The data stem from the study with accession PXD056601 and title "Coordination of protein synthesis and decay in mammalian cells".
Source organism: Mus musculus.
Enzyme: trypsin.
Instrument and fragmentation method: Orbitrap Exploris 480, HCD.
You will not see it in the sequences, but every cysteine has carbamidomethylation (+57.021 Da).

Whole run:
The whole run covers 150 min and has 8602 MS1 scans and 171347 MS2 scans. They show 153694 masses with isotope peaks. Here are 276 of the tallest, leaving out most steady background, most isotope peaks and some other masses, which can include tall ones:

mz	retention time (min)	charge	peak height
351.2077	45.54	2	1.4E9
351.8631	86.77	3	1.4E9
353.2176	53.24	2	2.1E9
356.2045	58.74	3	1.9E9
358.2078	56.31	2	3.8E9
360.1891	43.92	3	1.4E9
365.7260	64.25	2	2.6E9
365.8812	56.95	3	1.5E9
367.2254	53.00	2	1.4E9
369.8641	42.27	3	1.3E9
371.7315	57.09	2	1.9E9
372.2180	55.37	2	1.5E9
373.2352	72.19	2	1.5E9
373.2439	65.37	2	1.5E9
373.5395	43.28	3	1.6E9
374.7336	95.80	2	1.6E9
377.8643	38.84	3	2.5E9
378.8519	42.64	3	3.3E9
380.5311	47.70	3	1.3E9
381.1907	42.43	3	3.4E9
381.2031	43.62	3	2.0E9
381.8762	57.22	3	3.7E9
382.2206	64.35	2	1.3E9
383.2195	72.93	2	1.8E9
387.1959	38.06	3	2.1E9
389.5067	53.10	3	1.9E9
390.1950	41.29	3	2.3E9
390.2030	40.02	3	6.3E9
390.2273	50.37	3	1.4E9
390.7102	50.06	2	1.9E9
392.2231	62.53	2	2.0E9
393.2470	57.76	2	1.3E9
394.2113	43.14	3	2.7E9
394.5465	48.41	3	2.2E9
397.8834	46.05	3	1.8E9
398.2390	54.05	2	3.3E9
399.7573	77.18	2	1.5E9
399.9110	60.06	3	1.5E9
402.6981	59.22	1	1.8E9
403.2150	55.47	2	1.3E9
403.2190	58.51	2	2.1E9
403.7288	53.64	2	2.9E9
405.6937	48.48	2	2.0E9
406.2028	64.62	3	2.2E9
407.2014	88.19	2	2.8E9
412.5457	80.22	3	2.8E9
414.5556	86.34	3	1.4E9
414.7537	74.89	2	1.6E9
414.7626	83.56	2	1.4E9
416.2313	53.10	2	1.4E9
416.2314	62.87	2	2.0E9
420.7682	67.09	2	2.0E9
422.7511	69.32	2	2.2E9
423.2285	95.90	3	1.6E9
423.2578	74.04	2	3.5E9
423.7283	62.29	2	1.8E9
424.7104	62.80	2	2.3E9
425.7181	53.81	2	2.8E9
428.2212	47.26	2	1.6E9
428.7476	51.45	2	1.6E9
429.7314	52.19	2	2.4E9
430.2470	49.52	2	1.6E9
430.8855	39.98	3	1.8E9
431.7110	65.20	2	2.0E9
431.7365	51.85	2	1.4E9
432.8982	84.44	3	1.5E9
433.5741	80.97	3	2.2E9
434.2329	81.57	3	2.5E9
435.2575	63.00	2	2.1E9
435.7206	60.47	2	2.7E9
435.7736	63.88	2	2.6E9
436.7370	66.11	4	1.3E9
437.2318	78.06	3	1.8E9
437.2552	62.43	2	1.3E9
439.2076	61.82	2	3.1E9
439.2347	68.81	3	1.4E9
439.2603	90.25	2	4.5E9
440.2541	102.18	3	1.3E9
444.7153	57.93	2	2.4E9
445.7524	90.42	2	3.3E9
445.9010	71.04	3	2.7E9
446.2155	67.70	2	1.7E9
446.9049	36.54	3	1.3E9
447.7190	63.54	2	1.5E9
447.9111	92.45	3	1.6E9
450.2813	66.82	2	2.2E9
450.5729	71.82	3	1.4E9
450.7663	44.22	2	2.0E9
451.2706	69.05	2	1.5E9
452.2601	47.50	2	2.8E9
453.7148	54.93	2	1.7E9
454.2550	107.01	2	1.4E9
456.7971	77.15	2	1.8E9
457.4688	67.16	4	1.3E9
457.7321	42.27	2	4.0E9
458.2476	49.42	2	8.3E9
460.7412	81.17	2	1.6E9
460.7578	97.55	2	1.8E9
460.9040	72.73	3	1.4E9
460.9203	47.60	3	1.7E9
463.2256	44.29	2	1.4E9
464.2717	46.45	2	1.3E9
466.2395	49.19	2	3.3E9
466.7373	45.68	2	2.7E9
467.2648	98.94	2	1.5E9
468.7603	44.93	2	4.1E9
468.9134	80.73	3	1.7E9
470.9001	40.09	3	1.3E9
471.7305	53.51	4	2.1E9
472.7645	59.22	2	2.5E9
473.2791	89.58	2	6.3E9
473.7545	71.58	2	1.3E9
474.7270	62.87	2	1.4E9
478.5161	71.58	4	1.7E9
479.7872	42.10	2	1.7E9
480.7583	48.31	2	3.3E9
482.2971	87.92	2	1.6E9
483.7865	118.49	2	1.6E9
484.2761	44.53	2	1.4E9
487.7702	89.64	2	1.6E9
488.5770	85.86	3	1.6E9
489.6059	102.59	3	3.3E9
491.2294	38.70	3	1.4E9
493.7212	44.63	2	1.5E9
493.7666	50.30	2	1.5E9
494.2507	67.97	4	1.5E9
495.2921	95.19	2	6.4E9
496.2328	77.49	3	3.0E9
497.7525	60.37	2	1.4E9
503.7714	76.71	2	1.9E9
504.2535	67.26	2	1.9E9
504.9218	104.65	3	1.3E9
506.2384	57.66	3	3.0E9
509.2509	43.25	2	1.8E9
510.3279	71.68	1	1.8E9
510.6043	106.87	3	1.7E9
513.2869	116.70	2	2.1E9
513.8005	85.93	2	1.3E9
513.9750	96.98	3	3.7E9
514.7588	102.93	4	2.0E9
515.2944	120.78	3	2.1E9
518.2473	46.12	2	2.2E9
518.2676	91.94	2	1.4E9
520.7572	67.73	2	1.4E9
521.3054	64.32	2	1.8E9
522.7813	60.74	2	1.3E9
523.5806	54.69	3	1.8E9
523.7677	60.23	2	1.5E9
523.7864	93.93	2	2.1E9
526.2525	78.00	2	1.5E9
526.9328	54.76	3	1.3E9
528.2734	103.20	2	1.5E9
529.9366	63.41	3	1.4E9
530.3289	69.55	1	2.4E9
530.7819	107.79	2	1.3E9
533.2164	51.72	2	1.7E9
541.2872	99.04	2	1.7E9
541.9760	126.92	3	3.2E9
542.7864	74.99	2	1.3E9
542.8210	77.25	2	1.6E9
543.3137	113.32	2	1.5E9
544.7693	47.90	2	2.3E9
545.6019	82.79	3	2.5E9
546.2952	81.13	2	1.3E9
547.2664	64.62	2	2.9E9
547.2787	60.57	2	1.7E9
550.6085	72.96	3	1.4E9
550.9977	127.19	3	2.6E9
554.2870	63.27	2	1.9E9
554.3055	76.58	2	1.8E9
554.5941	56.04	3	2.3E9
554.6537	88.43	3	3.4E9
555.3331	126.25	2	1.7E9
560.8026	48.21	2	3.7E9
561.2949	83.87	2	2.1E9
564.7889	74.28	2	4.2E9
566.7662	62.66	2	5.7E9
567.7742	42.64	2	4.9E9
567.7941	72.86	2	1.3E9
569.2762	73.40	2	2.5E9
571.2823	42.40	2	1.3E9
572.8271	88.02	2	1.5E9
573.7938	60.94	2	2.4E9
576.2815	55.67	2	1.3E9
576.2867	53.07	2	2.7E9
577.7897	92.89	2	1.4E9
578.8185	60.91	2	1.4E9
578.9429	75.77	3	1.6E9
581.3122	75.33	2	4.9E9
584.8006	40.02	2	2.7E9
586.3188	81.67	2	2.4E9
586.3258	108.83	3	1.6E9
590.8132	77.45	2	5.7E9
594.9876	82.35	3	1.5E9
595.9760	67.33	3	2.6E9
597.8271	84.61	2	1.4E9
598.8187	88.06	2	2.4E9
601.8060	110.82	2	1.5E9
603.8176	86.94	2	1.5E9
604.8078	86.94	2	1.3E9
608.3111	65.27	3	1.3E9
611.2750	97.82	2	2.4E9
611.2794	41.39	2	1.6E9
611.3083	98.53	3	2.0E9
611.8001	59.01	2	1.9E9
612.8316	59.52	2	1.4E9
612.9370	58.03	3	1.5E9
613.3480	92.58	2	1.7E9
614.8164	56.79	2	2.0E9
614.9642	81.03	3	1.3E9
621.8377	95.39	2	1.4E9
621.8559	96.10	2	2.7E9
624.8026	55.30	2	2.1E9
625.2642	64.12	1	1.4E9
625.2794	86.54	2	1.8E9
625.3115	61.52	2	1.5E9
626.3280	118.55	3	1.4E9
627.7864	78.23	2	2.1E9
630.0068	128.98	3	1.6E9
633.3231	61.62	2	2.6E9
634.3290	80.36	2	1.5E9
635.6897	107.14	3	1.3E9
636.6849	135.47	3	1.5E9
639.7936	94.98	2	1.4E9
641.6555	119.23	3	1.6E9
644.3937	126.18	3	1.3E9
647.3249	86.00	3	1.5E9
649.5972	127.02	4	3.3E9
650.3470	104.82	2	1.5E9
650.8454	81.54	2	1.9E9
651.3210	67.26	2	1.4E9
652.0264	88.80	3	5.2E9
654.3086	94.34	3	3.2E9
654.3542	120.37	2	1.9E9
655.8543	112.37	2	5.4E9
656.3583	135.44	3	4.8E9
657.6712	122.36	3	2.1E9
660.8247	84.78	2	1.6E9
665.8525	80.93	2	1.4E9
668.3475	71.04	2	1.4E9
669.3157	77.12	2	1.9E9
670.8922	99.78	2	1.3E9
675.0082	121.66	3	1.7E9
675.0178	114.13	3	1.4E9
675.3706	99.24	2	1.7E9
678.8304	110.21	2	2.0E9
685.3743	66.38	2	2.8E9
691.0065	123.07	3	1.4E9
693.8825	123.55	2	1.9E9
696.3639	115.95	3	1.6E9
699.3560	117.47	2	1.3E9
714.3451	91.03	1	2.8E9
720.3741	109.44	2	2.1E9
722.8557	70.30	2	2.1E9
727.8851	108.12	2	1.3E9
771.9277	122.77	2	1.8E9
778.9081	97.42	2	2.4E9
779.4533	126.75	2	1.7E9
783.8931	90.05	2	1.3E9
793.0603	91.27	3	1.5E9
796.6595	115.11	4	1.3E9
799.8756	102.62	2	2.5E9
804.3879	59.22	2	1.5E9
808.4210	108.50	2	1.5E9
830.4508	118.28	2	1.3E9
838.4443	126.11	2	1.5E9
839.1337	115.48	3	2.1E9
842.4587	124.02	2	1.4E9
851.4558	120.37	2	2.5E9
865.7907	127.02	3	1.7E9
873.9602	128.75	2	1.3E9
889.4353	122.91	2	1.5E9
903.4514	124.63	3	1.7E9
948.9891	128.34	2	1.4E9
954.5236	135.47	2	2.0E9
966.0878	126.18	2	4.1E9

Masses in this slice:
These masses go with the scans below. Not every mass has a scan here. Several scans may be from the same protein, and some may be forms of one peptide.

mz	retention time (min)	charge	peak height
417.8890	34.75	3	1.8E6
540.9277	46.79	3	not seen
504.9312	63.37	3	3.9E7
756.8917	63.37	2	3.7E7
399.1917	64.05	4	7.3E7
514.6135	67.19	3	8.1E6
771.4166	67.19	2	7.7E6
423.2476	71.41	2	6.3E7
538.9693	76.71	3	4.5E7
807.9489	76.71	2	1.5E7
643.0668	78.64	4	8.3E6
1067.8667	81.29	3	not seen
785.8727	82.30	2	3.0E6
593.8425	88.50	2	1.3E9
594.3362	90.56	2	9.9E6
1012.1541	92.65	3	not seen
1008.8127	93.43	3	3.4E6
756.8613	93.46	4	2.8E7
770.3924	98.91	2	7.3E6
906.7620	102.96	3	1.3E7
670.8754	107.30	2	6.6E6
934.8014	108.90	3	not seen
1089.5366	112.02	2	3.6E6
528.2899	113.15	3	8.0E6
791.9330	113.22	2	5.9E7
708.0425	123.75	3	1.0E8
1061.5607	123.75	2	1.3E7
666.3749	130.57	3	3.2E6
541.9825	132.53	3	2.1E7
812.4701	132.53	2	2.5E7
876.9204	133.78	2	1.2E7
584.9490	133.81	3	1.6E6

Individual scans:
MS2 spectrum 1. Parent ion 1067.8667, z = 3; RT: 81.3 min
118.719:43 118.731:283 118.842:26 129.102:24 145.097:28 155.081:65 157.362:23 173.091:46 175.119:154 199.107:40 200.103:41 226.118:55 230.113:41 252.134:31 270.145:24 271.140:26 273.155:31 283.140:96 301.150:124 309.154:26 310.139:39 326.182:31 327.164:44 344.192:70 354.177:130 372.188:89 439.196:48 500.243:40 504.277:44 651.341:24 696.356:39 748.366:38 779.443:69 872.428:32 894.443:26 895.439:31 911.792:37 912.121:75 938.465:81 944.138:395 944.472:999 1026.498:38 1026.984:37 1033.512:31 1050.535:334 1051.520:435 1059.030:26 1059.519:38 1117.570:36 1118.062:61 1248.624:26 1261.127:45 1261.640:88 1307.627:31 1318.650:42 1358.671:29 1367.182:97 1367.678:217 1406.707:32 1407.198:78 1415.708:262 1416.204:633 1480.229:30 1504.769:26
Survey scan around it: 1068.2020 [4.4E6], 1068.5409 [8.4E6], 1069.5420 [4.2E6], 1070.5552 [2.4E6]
Assignments:
129.10 → y1-H2O
145.10 → y3++
155.08 → b2-H2O
173.09 → b2
200.10 → internal AGA
226.12 → b3-H2O
230.11 → internal TAG
271.14 → internal QAA
273.16 → a4
283.14 → b4-H2O
301.15 → b4
310.14 → internal PPD
326.18 → y6++
344.19 → a5
354.18 → b5-H2O
372.19 → b5
504.28 → y5
651.34 → y6
779.44 → y7
1059.03 → y18-H2O++
1059.52 → y18-NH3++
1117.57 → y19++
1118.06 → y19++ iso1
1248.62 → y11
1261.13 → y22++
1261.64 → y22++ iso1
1318.65 → y23++
1358.67 → y24-NH3++
1367.18 → y24++
1367.68 → y24++ iso1
1406.71 → y25-H2O++
1407.20 → y25-NH3++
1415.71 → y25++
1416.20 → y25++ iso1
Hits:
1. ATAGAPPDSSLVTYELHSRPEQDKFSQAAK, very likely, 90%

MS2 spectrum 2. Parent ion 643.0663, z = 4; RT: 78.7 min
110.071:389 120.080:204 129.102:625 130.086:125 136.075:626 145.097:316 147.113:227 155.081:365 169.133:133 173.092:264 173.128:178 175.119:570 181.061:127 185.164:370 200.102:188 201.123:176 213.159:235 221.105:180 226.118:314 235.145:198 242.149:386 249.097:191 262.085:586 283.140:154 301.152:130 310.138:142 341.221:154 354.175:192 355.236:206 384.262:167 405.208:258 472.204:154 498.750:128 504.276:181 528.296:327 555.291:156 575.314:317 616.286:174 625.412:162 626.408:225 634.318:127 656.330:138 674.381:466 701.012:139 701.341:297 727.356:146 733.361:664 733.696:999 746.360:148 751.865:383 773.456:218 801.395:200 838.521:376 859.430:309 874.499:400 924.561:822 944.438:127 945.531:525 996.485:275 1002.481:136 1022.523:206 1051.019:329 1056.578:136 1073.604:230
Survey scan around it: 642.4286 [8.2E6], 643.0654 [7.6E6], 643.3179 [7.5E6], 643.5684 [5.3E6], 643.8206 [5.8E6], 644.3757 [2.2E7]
Relative to scan 1, this peptide measures about 632.34 Da lighter. The peaks in common include scan 1's b2 and b4. Shifted by that mass, divided by the ion's charge: scan 1's y11 to 616.29 (y5 here), y19++ to 801.40 (y13++ here), y23++ to 1002.48 (y17++ here), y24++ to 1051.02 (y18++ here).
Assignments:
110.07 → imm(H)
129.10 → y1-H2O
130.09 → y1-NH3
136.08 → imm(Y)
145.10 → a2
147.11 → y1
155.08 → b2-H2O
173.09 → b2
200.10 → internal AGA
226.12 → b3-H2O
283.14 → b4-H2O
301.15 → b4
310.14 → internal PPD
354.18 → b5-H2O
498.75 → y8++
555.29 → y9++
616.29 → y5
701.01 → y18+++
701.34 → y11++
727.36 → b21+++
733.36 → y19+++
733.70 → y19+++ iso1
751.87 → y12++
801.40 → y13++
859.43 → y7
996.49 → y8
1002.48 → y17++
1051.02 → y18++
Hits:
1. ATAGAPPDSSLVTYELHSRPEQDK, near certain, 99%

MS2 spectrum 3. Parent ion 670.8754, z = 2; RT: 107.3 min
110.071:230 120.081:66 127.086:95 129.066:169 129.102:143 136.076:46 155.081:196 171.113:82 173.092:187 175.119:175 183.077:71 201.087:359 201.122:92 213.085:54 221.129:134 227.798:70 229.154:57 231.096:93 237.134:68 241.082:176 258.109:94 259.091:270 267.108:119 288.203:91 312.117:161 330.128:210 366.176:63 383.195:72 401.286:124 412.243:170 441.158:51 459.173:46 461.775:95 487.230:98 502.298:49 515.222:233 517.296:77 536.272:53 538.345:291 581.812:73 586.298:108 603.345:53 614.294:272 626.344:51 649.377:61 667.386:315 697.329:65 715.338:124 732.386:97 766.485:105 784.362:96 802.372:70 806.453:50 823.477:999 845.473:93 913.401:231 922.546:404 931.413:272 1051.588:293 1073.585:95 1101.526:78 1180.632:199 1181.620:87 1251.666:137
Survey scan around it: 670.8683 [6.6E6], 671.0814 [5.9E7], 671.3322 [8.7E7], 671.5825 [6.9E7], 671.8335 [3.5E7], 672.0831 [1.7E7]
Assignments:
127.09 → a2
129.10 → y1-H2O
155.08 → b2
383.20 → b4
502.30 → y5
603.35 → y6
732.39 → y7
845.47 → y8
1073.59 → y10
Hits:
1. GPLDLIETGQGLK, very likely, 90%
Probably co-isolated: TFEHVTSEIGAEEAEEVGVEHLLR, charge 4, m/z 671.08; its peaks: y1 175.12, y2 288.20, y3 401.29, b4 515.22, y4 538.35, b5 614.29, y5 667.39, b6 715.34, b7 802.37, y7 823.48, y8 922.55, b8 931.41, y9 1051.59, b10 1101.53, y10 1180.63, y11 1251.67

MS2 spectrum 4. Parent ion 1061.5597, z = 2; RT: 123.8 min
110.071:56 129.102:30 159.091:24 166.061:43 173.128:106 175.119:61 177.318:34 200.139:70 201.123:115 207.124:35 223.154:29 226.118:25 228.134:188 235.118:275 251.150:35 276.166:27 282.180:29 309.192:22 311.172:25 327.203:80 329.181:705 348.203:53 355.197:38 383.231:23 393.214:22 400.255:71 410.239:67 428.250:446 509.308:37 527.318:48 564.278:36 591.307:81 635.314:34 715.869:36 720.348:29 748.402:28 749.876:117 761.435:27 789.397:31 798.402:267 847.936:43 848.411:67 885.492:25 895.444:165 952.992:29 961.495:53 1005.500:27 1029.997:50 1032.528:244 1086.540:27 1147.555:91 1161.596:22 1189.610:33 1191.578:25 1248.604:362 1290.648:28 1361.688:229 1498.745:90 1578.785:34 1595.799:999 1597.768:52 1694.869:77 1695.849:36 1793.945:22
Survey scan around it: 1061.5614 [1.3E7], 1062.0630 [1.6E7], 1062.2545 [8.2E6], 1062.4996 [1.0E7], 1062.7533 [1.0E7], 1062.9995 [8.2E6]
Assignments:
110.07 → imm(H)
159.09 → imm(W)
173.13 → a2
175.12 → y1
200.14 → internal VQ-CO
201.12 → b2
207.12 → internal PH-CO
223.15 → internal HI-CO
228.13 → internal VQ
235.12 → internal PH
251.15 → internal HI
311.17 → b3-H2O
327.20 → internal VQV
329.18 → b3
348.20 → internal PHI
400.26 → a4
410.24 → b4-H2O
428.25 → b4
509.31 → b5-H2O
527.32 → b5
564.28 → internal PHITD
591.31 → y4
635.31 → internal PHITDA
720.35 → y5
749.88 → y12++
761.44 → b7
789.40 → y13-H2O++
798.40 → y13++
847.94 → y14++
848.41 → y6
952.99 → y16-NH3++
961.50 → y7
1032.53 → y8
1147.56 → y9
1248.60 → y10
1361.69 → y11
1498.75 → y12
1578.79 → y13-NH3
1595.80 → y13
1694.87 → y14
1793.95 → y15
Hits:
1. TVQVVPHITDAIQEWVMR, near certain, 99%

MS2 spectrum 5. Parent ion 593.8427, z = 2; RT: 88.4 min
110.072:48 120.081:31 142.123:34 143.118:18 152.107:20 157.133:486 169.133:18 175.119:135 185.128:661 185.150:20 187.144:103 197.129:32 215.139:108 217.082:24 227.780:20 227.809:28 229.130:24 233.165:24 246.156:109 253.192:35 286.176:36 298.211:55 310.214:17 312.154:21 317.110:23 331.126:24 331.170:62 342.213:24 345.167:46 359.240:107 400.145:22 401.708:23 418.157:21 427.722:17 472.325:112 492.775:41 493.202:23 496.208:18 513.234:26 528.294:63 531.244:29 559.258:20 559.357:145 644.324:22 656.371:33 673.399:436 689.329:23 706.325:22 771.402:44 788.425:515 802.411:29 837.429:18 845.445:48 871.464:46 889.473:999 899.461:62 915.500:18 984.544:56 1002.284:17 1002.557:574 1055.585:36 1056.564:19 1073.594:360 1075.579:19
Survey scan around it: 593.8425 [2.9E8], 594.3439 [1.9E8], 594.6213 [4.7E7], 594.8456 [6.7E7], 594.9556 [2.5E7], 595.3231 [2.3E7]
Assignments:
157.13 → a2
175.12 → y1
185.13 → b2
187.14 → internal LT-CO
197.13 → internal LT-H2O
215.14 → internal LT
217.08 → internal TD
229.13 → y2-NH3
246.16 → y2
286.18 → internal ALT
298.21 → b3
317.11 → internal DNS
331.13 → internal TDN
342.21 → y3-NH3
359.24 → y3
418.16 → internal TDNS
472.33 → y4
492.78 → y9-H2O++
528.29 → y10-H2O++
559.36 → y5
656.37 → y6-NH3
673.40 → y6
771.40 → y7-NH3
788.43 → y7
871.46 → y8-H2O
889.47 → y8
984.54 → y9-H2O
1002.56 → y9
1055.59 → y10-H2O
1056.56 → y10-NH3
1073.59 → y10
Hits:
1. IALTDNSLIAR, near certain, 99%

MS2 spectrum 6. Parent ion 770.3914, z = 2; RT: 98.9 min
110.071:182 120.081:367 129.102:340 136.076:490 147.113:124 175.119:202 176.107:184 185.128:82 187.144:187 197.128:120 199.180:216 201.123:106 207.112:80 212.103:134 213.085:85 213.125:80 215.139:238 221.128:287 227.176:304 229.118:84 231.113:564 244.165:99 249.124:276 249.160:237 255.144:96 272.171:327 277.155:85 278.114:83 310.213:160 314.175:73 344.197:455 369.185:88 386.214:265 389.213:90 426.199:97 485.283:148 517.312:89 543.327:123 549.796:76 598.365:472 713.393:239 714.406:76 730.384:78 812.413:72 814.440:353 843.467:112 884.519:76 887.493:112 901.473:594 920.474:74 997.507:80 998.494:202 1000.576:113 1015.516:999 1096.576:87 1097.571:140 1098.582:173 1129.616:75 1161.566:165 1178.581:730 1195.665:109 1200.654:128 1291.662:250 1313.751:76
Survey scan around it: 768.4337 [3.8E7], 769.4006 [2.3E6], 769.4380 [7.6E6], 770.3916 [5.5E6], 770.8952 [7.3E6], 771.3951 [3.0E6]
Assignments:
120.08 → imm(F)
136.08 → imm(Y)
175.12 → y1
187.14 → internal TL-CO
197.13 → internal TL-H2O
201.12 → internal DL-CO
212.10 → internal NP
215.14 → internal TL
221.13 → a2
229.12 → internal DL
231.11 → b2-H2O
249.12 → b2
249.16 → internal LY-CO
255.14 → y2-NH3
272.17 → y2
277.16 → internal LY
278.11 → internal YN
344.20 → b3-H2O
369.19 → y3-NH3
386.21 → y3
485.28 → y4
598.37 → y5
713.39 → y6
814.44 → y7
901.47 → y8
997.51 → y9-H2O
998.49 → y9-NH3
1015.52 → y9
1178.58 → y10
1291.66 → y11
Hits:
1. FTLYNSTDLVNPR, near certain, 99%

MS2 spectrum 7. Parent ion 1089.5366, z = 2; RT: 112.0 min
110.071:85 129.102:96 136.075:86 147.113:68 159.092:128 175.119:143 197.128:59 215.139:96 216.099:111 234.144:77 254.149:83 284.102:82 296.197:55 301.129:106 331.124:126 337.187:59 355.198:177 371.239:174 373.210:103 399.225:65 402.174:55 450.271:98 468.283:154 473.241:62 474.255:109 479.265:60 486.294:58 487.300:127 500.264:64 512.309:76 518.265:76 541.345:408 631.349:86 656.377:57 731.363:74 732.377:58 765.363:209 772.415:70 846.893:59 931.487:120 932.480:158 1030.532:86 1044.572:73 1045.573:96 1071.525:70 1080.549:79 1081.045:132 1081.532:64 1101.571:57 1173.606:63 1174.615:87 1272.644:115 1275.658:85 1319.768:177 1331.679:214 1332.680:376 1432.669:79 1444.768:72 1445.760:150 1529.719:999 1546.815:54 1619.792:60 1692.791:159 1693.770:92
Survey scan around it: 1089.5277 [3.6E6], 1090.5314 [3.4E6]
Assignments:
136.08 → imm(Y)
175.12 → y1
197.13 → internal PV
215.14 → internal TL
254.15 → b3-H2O
355.20 → b4-H2O
371.24 → y3
373.21 → b4
399.23 → internal IDGL
468.28 → b5-H2O
486.29 → b5
541.35 → y5
631.35 → b6-H2O
656.38 → y6
765.36 → y14++
846.89 → y15++
1030.53 → y9
1101.57 → y10
1272.64 → y12
1432.67 → y13
1529.72 → y14
1692.79 → y15
Hits:
1. GTLTLYPCGNACTIDGLPVR, near certain, 99%

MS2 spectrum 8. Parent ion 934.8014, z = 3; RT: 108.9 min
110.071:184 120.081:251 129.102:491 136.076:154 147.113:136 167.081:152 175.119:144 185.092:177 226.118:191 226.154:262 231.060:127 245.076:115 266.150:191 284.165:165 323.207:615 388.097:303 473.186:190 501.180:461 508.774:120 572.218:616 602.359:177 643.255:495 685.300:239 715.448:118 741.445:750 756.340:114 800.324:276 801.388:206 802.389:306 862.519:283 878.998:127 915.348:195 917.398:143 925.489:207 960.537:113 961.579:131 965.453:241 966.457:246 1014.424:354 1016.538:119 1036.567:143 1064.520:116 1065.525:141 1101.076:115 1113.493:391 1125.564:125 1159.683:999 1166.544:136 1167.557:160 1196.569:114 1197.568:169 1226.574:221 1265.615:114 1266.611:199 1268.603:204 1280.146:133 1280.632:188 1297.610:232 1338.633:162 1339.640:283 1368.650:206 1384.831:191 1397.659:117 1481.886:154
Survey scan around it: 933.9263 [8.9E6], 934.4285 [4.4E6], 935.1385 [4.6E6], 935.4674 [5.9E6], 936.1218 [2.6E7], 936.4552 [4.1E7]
Assignments:
120.08 → imm(F)
175.12 → y1
226.12 → b2-H2O
323.21 → internal PPK
602.36 → y6
715.45 → y7
741.45 → y14++
862.52 → y8
879.00 → y17++
961.58 → y9
1036.57 → y19++
1101.08 → y20++
1159.68 → y11
1280.15 → y23++
1384.83 → y13
1481.89 → y14
Hits:
1. DKDDQEWESTSPPKPTVFISGVIAR, near certain, 99%

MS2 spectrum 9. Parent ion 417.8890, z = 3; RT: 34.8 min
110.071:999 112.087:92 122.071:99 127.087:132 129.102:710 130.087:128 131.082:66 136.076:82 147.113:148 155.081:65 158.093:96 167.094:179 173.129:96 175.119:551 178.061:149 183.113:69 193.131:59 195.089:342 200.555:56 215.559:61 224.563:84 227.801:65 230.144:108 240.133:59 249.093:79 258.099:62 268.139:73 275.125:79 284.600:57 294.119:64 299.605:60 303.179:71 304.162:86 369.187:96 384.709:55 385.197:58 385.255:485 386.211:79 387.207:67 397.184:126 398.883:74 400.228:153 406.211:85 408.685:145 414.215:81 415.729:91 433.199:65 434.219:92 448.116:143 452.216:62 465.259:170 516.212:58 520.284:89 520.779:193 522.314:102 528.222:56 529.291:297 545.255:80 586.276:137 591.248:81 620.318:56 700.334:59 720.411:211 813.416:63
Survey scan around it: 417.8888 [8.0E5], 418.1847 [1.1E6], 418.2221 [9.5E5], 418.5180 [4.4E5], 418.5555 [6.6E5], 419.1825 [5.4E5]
Assignments:
110.07 → imm(H)
112.09 → imm(R-NH3)
158.09 → y1-NH3
167.09 → a2
175.12 → y1
195.09 → b2
230.14 → y3++
398.88 → y9+++
415.73 → y6++
452.22 → b8-H2O++
465.26 → y7++
520.28 → y8-H2O++
520.78 → y8-NH3++
529.29 → y8++
700.33 → y5-NH3
813.42 → y6-NH3
Hits:
1. GHQVIEEQRR, near certain, 99%

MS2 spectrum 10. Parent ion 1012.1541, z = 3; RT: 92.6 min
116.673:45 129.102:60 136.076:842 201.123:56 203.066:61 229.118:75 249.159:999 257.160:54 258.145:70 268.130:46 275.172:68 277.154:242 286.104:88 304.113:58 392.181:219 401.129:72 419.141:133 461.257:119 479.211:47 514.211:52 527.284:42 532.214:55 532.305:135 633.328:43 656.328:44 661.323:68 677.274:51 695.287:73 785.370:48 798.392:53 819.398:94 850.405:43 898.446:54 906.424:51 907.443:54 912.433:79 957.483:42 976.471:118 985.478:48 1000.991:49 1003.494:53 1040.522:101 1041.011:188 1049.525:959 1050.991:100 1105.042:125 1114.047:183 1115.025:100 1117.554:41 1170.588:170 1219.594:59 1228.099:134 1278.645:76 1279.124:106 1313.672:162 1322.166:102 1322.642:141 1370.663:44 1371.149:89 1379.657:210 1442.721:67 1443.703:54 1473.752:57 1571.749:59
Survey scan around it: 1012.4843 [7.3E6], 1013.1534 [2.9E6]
Assignments:
129.10 → y1-H2O
136.08 → imm(Y)
201.12 → internal ID-CO
203.07 → internal DS
229.12 → internal ID
249.16 → a2
257.16 → y2-H2O
258.15 → y2-NH3
275.17 → y2
277.15 → b2
286.10 → internal DST-H2O
304.11 → internal DST
392.18 → b3
419.14 → internal DSTD
461.26 → y3
479.21 → b4
527.28 → internal PSTLQ
656.33 → internal PSTLQE
661.32 → y5
677.27 → b6-H2O
695.29 → b6
798.39 → y6
850.41 → y13++
898.45 → y14-NH3++
957.48 → y15++
1000.99 → y16++
1040.52 → y17-H2O++
1041.01 → y17-NH3++
1049.53 → y17++
1105.04 → y18-H2O++
1114.05 → y18++
1117.55 → y8
1170.59 → y19++
1219.59 → y20-NH3++
1228.10 → y20++
1278.65 → y21++
1313.67 → y10
1370.66 → y23-H2O++
1371.15 → y23-NH3++
1379.66 → y23++
1442.72 → y11
1571.75 → y12
Hits:
1. YIDSTDLEPSTLQEEPVRYHEAWQK, near certain, 99%

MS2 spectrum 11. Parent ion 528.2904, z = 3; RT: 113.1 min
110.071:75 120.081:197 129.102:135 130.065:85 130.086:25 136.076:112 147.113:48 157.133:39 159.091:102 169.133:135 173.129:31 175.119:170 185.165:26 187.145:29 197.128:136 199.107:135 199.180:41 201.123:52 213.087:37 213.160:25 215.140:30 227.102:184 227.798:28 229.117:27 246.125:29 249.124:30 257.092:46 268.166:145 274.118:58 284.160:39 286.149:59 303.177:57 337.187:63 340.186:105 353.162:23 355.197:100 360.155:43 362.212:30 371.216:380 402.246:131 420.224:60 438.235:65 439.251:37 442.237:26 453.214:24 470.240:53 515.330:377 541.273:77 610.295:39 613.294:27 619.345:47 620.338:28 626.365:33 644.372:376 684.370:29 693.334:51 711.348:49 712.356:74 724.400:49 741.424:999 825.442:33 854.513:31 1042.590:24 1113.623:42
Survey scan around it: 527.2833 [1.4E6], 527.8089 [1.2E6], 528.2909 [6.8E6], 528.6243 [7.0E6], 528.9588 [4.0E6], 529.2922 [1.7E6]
Assignments:
159.09 → imm(W)
169.13 → internal PV-CO
175.12 → y1
185.17 → internal LV-CO
187.15 → internal TL-CO
197.13 → internal PV
199.11 → internal PE-CO
213.16 → internal LV
215.14 → internal TL
227.10 → internal PE
246.13 → a2
268.17 → internal PVA
274.12 → b2
284.16 → internal SPV
286.15 → y2-NH3
303.18 → y2
340.19 → internal LPE
353.16 → b3-H2O
355.20 → internal SPVA
362.21 → y6-H2O++
371.22 → y6++
402.25 → y3
470.24 → b4
515.33 → y4
541.27 → b5
610.30 → b6-H2O
626.37 → y5-H2O
644.37 → y5
711.35 → b7-H2O
724.40 → y6-NH3
741.42 → y6
854.51 → y7
1042.59 → y9
1113.62 → y10
Hits:
1. WSPVASTLPELVQR, near certain, 99%

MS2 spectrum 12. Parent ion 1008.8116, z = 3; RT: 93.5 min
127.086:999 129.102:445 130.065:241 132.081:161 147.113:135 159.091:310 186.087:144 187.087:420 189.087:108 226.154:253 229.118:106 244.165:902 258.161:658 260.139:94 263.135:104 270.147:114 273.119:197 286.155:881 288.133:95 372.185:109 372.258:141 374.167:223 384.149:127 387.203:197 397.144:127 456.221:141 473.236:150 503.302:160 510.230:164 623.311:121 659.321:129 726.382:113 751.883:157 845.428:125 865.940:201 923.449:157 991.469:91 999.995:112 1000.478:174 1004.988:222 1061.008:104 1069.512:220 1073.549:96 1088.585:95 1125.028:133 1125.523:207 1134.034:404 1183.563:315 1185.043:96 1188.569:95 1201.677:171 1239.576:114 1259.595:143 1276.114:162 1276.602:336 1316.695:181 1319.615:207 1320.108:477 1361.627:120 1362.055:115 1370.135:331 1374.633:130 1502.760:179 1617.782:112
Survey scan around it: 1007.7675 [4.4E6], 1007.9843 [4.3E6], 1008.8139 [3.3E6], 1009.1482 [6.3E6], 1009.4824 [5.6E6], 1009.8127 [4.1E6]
Assignments:
129.10 → y1-H2O
147.11 → y1
159.09 → imm(W)
186.09 → internal GQ
189.09 → internal TS
226.15 → y2-H2O
229.12 → internal VE
244.17 → y2
258.16 → a2
260.14 → internal WT-CO
273.12 → internal SGQ
286.16 → b2
288.13 → internal WT
372.19 → internal SGQV
372.26 → y3
374.17 → internal TSGQ
387.20 → b3
456.22 → b4-H2O
503.30 → y4
659.32 → b6
751.88 → y13++
865.94 → y15++
923.45 → y16++
1004.99 → y17++
1061.01 → y18-NH3++
1069.51 → y18++
1088.59 → y9
1125.03 → y19-H2O++
1125.52 → y19-NH3++
1134.03 → y19++
1183.56 → y20++
1201.68 → y10
1276.11 → y22++
1316.70 → y11
1319.62 → y23++
1320.11 → y23++ iso1
1361.63 → y24-NH3++
1370.14 → y24++
1502.76 → y13
1617.78 → y14
Hits:
1. VWTSGQVEEYDLDADDINSRVEMKPK, near certain, 99%

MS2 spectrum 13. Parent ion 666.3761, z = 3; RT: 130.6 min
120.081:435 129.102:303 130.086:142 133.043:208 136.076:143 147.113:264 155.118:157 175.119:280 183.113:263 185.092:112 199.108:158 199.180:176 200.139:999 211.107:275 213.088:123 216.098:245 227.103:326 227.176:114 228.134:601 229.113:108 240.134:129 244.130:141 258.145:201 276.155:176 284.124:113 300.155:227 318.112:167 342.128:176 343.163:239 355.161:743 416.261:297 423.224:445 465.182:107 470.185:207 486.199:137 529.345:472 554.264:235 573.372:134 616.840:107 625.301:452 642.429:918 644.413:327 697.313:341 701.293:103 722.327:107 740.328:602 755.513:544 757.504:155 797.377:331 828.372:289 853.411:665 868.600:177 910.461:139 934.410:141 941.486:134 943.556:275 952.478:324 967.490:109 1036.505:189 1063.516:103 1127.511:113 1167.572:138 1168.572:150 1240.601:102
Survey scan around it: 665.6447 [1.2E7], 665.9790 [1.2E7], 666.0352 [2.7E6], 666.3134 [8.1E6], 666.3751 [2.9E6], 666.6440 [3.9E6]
Assignments:
175.12 → y1
573.37 → y5
644.41 → y6
757.50 → y7
941.49 → b8
943.56 → y9
1240.60 → b11
Hits:
1. NMKIPEDILGEIAVSIVR, very likely, 90%
Probably co-isolated: NLDPEQMSQVLDAMFEK, charge 3, m/z 665.64; its peaks: y1 147.11, b2 228.13, y2 276.16, b3 343.16, y3 423.22, y4 554.26, y5 625.30, b6 697.31, y6 740.33, y7 853.41, y8 952.48, y10 1167.57

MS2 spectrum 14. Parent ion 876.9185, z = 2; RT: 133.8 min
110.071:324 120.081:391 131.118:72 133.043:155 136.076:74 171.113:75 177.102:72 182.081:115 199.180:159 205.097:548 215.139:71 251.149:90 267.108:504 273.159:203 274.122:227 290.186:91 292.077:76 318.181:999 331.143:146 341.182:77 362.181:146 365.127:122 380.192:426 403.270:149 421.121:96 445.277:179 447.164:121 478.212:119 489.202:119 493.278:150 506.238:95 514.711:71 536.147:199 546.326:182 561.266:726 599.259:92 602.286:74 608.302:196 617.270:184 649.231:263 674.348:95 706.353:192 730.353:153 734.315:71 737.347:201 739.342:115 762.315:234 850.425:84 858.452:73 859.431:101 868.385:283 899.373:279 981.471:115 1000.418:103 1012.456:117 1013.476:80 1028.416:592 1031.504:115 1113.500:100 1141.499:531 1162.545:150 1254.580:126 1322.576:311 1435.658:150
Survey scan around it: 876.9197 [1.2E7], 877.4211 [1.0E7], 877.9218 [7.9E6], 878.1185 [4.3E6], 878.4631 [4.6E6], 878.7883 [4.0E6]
Assignments:
110.07 → imm(H)
120.08 → imm(F)
133.04 → imm(C(cam))
136.08 → imm(Y)
177.10 → a2
182.08 → y1
205.10 → b2
290.19 → a3
318.18 → b3
362.18 → internal IHE-H2O
380.19 → internal IHE
421.12 → internal CME
489.20 → internal MEDL
493.28 → internal LIHE
536.15 → internal CMED
561.27 → y4
674.35 → y5
1031.50 → y8
1162.55 → y9
1322.58 → y10
1435.66 → y11
Hits:
1. FGIICMEDLIHEIY, near certain, 99%

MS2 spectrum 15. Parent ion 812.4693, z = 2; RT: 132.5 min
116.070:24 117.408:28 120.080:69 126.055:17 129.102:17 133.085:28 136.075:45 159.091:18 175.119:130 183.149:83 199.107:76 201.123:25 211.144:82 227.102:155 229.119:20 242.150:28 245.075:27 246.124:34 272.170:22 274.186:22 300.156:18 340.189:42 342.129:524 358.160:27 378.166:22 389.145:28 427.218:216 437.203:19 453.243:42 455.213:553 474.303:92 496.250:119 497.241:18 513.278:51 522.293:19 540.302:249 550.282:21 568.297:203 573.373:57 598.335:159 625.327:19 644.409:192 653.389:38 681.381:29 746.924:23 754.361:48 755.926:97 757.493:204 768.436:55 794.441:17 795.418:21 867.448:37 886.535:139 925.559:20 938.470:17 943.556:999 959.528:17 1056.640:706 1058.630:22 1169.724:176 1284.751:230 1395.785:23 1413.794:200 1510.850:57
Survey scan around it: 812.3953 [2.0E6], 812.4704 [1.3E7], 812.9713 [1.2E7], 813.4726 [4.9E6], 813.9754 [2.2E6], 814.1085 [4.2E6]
Compared with scan 13, this peptide measures about 373.18 Da lighter. The peaks in common include that scan's y1, y5, y6, y7 and y9. Shifted by that mass: scan 13's b8 to 568.30 (b5 here).
Assignments:
175.12 → y1
183.15 → a2
199.11 → internal PE-CO
201.12 → internal SI
211.14 → b2
227.10 → internal PE
229.12 → internal DI
245.08 → internal ED
274.19 → y2
300.16 → internal LGE
340.19 → b3
342.13 → internal PED
358.16 → internal EDI
427.22 → a4
437.20 → b4-H2O
455.21 → b4
474.30 → y4
540.30 → a5
550.28 → b5-H2O
568.30 → b5
573.37 → y5
644.41 → y6
653.39 → a6
681.38 → b6
746.92 → y14-H2O++
755.93 → y14++
757.49 → y7
867.45 → b8
886.54 → y8
943.56 → y9
1056.64 → y10
1169.72 → y11
1284.75 → y12
1395.79 → y13-H2O
1413.79 → y13
1510.85 → y14
Hits:
1. IPEDILGEIAVSIVR, near certain, 99%

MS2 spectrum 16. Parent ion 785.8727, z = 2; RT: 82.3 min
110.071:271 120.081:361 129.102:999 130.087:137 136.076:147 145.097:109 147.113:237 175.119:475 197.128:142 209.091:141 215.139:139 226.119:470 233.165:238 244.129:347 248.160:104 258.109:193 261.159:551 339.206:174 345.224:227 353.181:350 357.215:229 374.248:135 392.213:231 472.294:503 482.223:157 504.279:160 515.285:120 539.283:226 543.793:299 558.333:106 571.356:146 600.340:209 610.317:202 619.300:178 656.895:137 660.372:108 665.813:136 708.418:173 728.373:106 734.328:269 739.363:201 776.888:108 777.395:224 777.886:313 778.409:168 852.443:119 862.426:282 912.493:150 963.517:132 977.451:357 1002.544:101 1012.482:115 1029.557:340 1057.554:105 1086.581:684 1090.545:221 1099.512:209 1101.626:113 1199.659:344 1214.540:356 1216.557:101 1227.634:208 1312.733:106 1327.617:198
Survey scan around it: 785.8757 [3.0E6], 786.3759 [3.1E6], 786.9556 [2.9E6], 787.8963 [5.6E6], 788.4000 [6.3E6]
Assignments:
120.08 → imm(F)
129.10 → y1-H2O
130.09 → y1-NH3
147.11 → y1
226.12 → b2-H2O
244.13 → b2
248.16 → y2
339.21 → b3-H2O
357.22 → b3
392.21 → y4
539.28 → y5
610.32 → y6
728.37 → y13++
739.36 → y7
852.44 → y8
1012.48 → y9
1099.51 → y10
1214.54 → y11
1327.62 → y12
Hits:
1. DKLDSCIEAFGSTK, near certain, 99%

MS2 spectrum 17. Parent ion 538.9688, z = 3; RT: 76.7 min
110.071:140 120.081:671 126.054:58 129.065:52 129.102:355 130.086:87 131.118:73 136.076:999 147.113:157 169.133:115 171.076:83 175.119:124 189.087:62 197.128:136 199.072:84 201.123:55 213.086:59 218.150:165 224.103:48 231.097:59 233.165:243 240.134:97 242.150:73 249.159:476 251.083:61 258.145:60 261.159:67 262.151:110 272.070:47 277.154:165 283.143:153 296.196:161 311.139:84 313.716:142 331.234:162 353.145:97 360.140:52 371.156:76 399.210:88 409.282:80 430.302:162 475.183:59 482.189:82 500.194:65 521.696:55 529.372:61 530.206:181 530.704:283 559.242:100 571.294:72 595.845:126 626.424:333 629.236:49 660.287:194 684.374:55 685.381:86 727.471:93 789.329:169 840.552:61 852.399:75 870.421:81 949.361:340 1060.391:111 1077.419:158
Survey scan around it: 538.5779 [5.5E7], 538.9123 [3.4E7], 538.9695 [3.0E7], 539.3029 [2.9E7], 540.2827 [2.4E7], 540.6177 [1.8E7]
Assignments:
129.10 → y1-H2O
130.09 → y1-NH3
147.11 → y1
189.09 → a2
199.07 → b2-H2O
201.12 → y2-NH3
218.15 → y2
296.20 → internal PVV
313.72 → y6++
331.23 → y3
360.14 → internal TEE
371.16 → b4-H2O
409.28 → internal PVVL
430.30 → y4
500.19 → b5-H2O
529.37 → y5
626.42 → y6
629.24 → b6-H2O
727.47 → y7
840.55 → y8
870.42 → b8-H2O
Hits:
1. ESATEEKLTPVVLAK, near certain, 99%
Probably co-isolated: LYFLQCETCHSR, charge 3, m/z 538.58; its peaks: y1 175.12, y2 262.15, b2 277.15, y3 399.21, y4 559.24, y5 660.29, y6 789.33, y7 949.36, y8 1077.42

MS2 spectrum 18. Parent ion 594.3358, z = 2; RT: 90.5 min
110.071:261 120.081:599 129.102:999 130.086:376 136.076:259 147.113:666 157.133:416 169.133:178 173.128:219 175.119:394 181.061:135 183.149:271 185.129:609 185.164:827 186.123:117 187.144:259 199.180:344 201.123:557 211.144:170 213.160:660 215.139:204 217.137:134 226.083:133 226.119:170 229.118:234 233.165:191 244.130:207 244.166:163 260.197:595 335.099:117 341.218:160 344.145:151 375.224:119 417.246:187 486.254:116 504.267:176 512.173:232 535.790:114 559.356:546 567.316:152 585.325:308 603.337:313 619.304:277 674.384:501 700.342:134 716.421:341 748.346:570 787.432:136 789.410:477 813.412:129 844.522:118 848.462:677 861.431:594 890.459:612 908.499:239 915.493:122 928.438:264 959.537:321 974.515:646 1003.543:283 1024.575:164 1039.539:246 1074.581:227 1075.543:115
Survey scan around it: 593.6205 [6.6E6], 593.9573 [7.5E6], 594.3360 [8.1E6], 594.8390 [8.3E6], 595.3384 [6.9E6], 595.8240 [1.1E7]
Against scan 5, the neutral mass is about 0.99 Da heavier. Shared peaks include that scan's b2, y1 and y5. Shifted by that mass: scan 5's y6 to 674.38, y7 to 789.41, y8 to 890.46, y9 to 1003.54, y10 to 1074.58.
Assignments:
157.13 → a2
175.12 → y1
185.13 → b2
559.36 → y5
585.33 → p-H2O++
674.38 → y6
789.41 → y7
890.46 → y8
1003.54 → y9
1074.58 → y10
Hits:
1. IALTDN(deam)SLIAR, near certain, 99%

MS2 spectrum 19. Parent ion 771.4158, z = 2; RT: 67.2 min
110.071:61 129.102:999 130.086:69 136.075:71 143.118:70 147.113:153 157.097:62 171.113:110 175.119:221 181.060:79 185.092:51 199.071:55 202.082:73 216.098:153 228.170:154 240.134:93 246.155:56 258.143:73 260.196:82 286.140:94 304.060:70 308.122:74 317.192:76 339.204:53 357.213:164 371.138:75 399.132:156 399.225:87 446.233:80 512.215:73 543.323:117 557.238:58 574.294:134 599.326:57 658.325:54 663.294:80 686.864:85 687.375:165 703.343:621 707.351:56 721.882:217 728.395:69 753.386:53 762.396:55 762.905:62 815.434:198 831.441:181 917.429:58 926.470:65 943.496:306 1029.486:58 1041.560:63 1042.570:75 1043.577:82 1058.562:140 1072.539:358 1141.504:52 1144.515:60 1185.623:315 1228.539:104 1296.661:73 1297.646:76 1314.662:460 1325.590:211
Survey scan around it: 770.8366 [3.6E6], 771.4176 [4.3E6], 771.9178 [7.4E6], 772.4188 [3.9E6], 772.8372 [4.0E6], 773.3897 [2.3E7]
Assignments:
175.12 → y1
228.17 → b2
246.16 → y2
317.19 → y3
339.20 → b3-H2O
357.21 → b3
446.23 → y4
574.29 → y5
687.38 → y6
721.88 → y12++
762.91 → p-NH3++
815.43 → y7
926.47 → y8-NH3
943.50 → y8
1072.54 → y9
1185.62 → y10
1296.66 → b11
1297.65 → y11-NH3
1314.66 → y11
Hits:
1. VKELEQQLQEAAR, near certain, 99%

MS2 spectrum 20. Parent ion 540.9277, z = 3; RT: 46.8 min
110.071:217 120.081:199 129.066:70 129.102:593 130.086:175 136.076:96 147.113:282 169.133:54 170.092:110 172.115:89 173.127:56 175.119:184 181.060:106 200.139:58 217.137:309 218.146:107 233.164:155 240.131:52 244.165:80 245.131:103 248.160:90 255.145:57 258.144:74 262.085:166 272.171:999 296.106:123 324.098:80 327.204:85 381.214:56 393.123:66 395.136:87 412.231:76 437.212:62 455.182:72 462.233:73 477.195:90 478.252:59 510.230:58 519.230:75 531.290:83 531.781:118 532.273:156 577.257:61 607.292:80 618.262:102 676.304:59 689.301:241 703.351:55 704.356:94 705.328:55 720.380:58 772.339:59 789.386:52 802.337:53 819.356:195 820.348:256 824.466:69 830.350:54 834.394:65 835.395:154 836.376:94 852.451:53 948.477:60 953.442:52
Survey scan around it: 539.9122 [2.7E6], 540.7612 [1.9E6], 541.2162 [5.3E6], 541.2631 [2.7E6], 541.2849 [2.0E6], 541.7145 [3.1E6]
Assignments:
129.10 → y1-H2O
130.09 → y1-NH3
147.11 → y1
248.16 → y2
478.25 → y4
607.29 → y5
703.35 → y6-NH3
720.38 → y6
830.35 → b7
Hits:
1. DRDKEADALETETK, very likely, 90%
Probably co-isolated: NM(ox)MAACDPR, charge 2, m/z 541.21; its peaks: y1 175.12, b2 262.09, y2 272.17, b3 393.12, y5 618.26, y6 689.30, y7 820.35

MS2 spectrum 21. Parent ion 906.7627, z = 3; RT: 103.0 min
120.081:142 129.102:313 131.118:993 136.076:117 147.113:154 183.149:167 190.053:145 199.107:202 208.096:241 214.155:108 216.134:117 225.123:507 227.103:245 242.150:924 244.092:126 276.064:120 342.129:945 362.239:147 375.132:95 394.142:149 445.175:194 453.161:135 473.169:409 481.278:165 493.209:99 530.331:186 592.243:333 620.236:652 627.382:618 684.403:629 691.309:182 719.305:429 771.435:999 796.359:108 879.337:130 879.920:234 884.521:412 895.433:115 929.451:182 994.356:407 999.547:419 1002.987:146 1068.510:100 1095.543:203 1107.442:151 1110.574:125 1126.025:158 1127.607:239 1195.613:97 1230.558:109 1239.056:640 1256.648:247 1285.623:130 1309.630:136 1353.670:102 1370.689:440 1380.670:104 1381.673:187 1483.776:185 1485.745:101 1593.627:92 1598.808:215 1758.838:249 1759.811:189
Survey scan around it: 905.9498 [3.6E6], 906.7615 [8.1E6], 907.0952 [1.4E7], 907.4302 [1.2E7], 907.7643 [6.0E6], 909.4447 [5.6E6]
Assignments:
120.08 → imm(F)
129.10 → y1-H2O
147.11 → y1
199.11 → internal PE-CO
214.16 → a2
216.13 → internal SK
225.12 → b2-NH3
227.10 → internal PE
242.15 → b2
244.09 → internal NE
276.06 → internal CD
342.13 → internal PED
362.24 → y3
375.13 → internal VCD
394.14 → internal DMF
473.17 → internal PEDM
481.28 → internal PPASK
493.21 → internal DMFV
530.33 → y5
620.24 → internal PEDMF
627.38 → y6
684.40 → y7
719.31 → internal PEDMFV
771.44 → y8
879.92 → y16++
884.52 → y9
929.45 → y17++
999.55 → y10
1002.99 → y18++
1068.51 → y19++
1110.57 → y11-NH3
1126.03 → y20++
1127.61 → y11
1230.56 → y22-NH3++
1256.65 → y12
1353.67 → y13-NH3
1370.69 → y13
1483.78 → y14
1598.81 → y15
1758.84 → y16
Hits:
1. IQPEDMFVCDINEQDISGPPASKK, near certain, 99%

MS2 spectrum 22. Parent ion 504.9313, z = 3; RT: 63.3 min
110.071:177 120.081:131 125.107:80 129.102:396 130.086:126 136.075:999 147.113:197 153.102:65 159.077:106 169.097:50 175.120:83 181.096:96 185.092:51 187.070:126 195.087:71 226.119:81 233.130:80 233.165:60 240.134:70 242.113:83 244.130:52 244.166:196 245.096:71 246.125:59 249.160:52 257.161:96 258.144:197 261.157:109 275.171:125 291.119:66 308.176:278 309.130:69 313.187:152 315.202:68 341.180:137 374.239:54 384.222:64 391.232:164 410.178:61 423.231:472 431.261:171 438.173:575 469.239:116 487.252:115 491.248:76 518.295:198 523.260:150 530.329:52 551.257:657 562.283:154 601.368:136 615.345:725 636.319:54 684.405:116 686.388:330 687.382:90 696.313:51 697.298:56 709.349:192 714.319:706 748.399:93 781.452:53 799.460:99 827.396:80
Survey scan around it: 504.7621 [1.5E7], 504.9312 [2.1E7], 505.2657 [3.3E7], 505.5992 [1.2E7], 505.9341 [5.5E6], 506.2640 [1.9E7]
Assignments:
110.07 → imm(H)
129.10 → y1-H2O
130.09 → y1-NH3
136.08 → imm(Y)
147.11 → y1
169.10 → internal AP
185.09 → internal PS
195.09 → b2
226.12 → internal SGV-H2O
242.11 → internal PSG
244.13 → internal SGV
257.16 → y2-H2O
258.14 → y2-NH3
275.17 → y2
291.12 → b3-H2O
308.18 → y6++
309.13 → b3
341.18 → internal PSGV
374.24 → y3
391.23 → y8-H2O++
410.18 → a4
431.26 → y4
438.17 → b4
469.24 → internal PSGVQ
518.30 → y5
523.26 → a5
551.26 → b5
615.35 → y6
686.39 → y7
696.31 → b6-H2O
697.30 → b6-NH3
714.32 → b6
781.45 → y8-H2O
799.46 → y8
827.40 → b7
Hits:
1. HGNEIYIAPSGVQK, near certain, 99%

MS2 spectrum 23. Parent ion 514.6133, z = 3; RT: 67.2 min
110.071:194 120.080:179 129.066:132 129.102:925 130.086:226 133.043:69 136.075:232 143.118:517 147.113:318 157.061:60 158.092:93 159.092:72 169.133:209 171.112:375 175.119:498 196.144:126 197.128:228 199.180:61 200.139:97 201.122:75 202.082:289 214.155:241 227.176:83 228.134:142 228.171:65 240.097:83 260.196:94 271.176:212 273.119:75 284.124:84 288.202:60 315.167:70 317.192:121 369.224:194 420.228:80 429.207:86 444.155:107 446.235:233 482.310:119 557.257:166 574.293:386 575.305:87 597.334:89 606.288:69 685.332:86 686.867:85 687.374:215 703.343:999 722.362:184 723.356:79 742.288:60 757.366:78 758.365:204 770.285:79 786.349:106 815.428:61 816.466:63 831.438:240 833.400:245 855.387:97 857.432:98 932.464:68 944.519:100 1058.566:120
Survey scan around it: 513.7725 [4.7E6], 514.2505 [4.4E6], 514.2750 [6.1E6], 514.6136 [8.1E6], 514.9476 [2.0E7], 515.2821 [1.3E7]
The same neutral mass as scan 19, at another charge and at about the same time. The peaks in common include that scan's b2, y1, y3, y4, y5, y6 and y7.
Assignments:
158.09 → y1-NH3
175.12 → y1
228.17 → b2
317.19 → y3
429.21 → y4-NH3
446.24 → y4
574.29 → y5
687.37 → y6
815.43 → y7
Hits:
1. VKELEQQLQEAAR, near certain, 99%

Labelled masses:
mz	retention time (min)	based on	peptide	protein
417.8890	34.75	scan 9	GHQVIEEQRR	Phldb1
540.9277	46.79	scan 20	DRDKEADALETETK	Phldb1
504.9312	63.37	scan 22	HGNEIYIAPSGVQK	Apip
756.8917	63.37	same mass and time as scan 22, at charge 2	HGNEIYIAPSGVQK	Apip
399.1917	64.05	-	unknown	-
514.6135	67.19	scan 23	VKELEQQLQEAAR	Phldb1
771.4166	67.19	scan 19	VKELEQQLQEAAR	Phldb1
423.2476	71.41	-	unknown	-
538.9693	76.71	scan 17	ESATEEKLTPVVLAK	Dctn2
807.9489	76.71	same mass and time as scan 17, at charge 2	ESATEEKLTPVVLAK	Dctn2
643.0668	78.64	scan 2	ATAGAPPDSSLVTYELHSRPEQDK	Dctn2
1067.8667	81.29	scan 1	ATAGAPPDSSLVTYELHSRPEQDKFSQAAK	Dctn2
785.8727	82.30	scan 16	DKLDSCIEAFGSTK	Polr1e
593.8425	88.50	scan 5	IALTDNSLIAR	Rpl7
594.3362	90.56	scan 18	IALTDN(deam)SLIAR	Rpl7
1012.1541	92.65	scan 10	YIDSTDLEPSTLQEEPVRYHEAWQK	Ctps1
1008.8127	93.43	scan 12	VWTSGQVEEYDLDADDINSRVEMKPK	Aqp1
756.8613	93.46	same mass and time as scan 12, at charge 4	VWTSGQVEEYDLDADDINSRVEMKPK	Aqp1
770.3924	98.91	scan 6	FTLYNSTDLVNPR	Polr1e
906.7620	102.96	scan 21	IQPEDMFVCDINEQDISGPPASKK	Apip
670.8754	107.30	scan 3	GPLDLIETGQGLK	Phldb1
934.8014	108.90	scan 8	DKDDQEWESTSPPKPTVFISGVIAR	Dap
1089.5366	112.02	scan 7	GTLTLYPCGNACTIDGLPVR	Phldb1
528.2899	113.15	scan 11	WSPVASTLPELVQR	Dctn2
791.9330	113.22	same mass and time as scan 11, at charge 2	WSPVASTLPELVQR	Dctn2
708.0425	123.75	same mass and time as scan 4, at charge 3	TVQVVPHITDAIQEWVMR	Ctps1
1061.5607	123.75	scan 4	TVQVVPHITDAIQEWVMR	Ctps1
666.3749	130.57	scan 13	NMKIPEDILGEIAVSIVR	Map2k3
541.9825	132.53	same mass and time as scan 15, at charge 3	IPEDILGEIAVSIVR	Map2k3
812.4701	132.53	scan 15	IPEDILGEIAVSIVR	Map2k3
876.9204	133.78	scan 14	FGIICMEDLIHEIY	Rpl7
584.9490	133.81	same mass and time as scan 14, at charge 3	FGIICMEDLIHEIY	Rpl7

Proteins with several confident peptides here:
- Scans 1, 2, 11 and 17: 4 peptides of Dynactin subunit 2 (Dctn2, Q99KJ8). These scans cover residues 126-140, 195-224 and 320-333 of its 402 residues.
- Scans 3, 7, 9, 19, 20 and 23: 5 peptides of Pleckstrin homology-like domain family B member 1 (Phldb1, Q6PDH0). These scans cover residues 22-34, 92-111, 739-751, 795-808 and 1046-1055 of its 1371 residues.
- Scans 4 and 10: 2 peptides of CTP synthase 1 (Ctps1, P70698). These scans cover residues 110-127 and 336-360 of its 591 residues.
- Scans 5, 14 and 18: 2 peptides of Large ribosomal subunit protein uL30 (Rpl7, P14148). These scans cover residues 189-199 and 204-217 of its 270 residues.
- Scans 6 and 16: 2 peptides of DNA-directed RNA polymerase I subunit RPA49 (Polr1e, Q8K202). These scans cover residues 56-68 and 196-209 of its 482 residues.
- Scans 13 and 15: 2 peptides of Dual specificity mitogen-activated protein kinase kinase 3 (Map2k3, O09110). These scans cover residues 158-175 of its 347 residues.
- Scans 21 and 22: 2 peptides of Methylthioribulose-1-phosphate dehydratase (Apip, Q9WVQ5). These scans cover residues 51-64 and 67-90 of its 241 residues.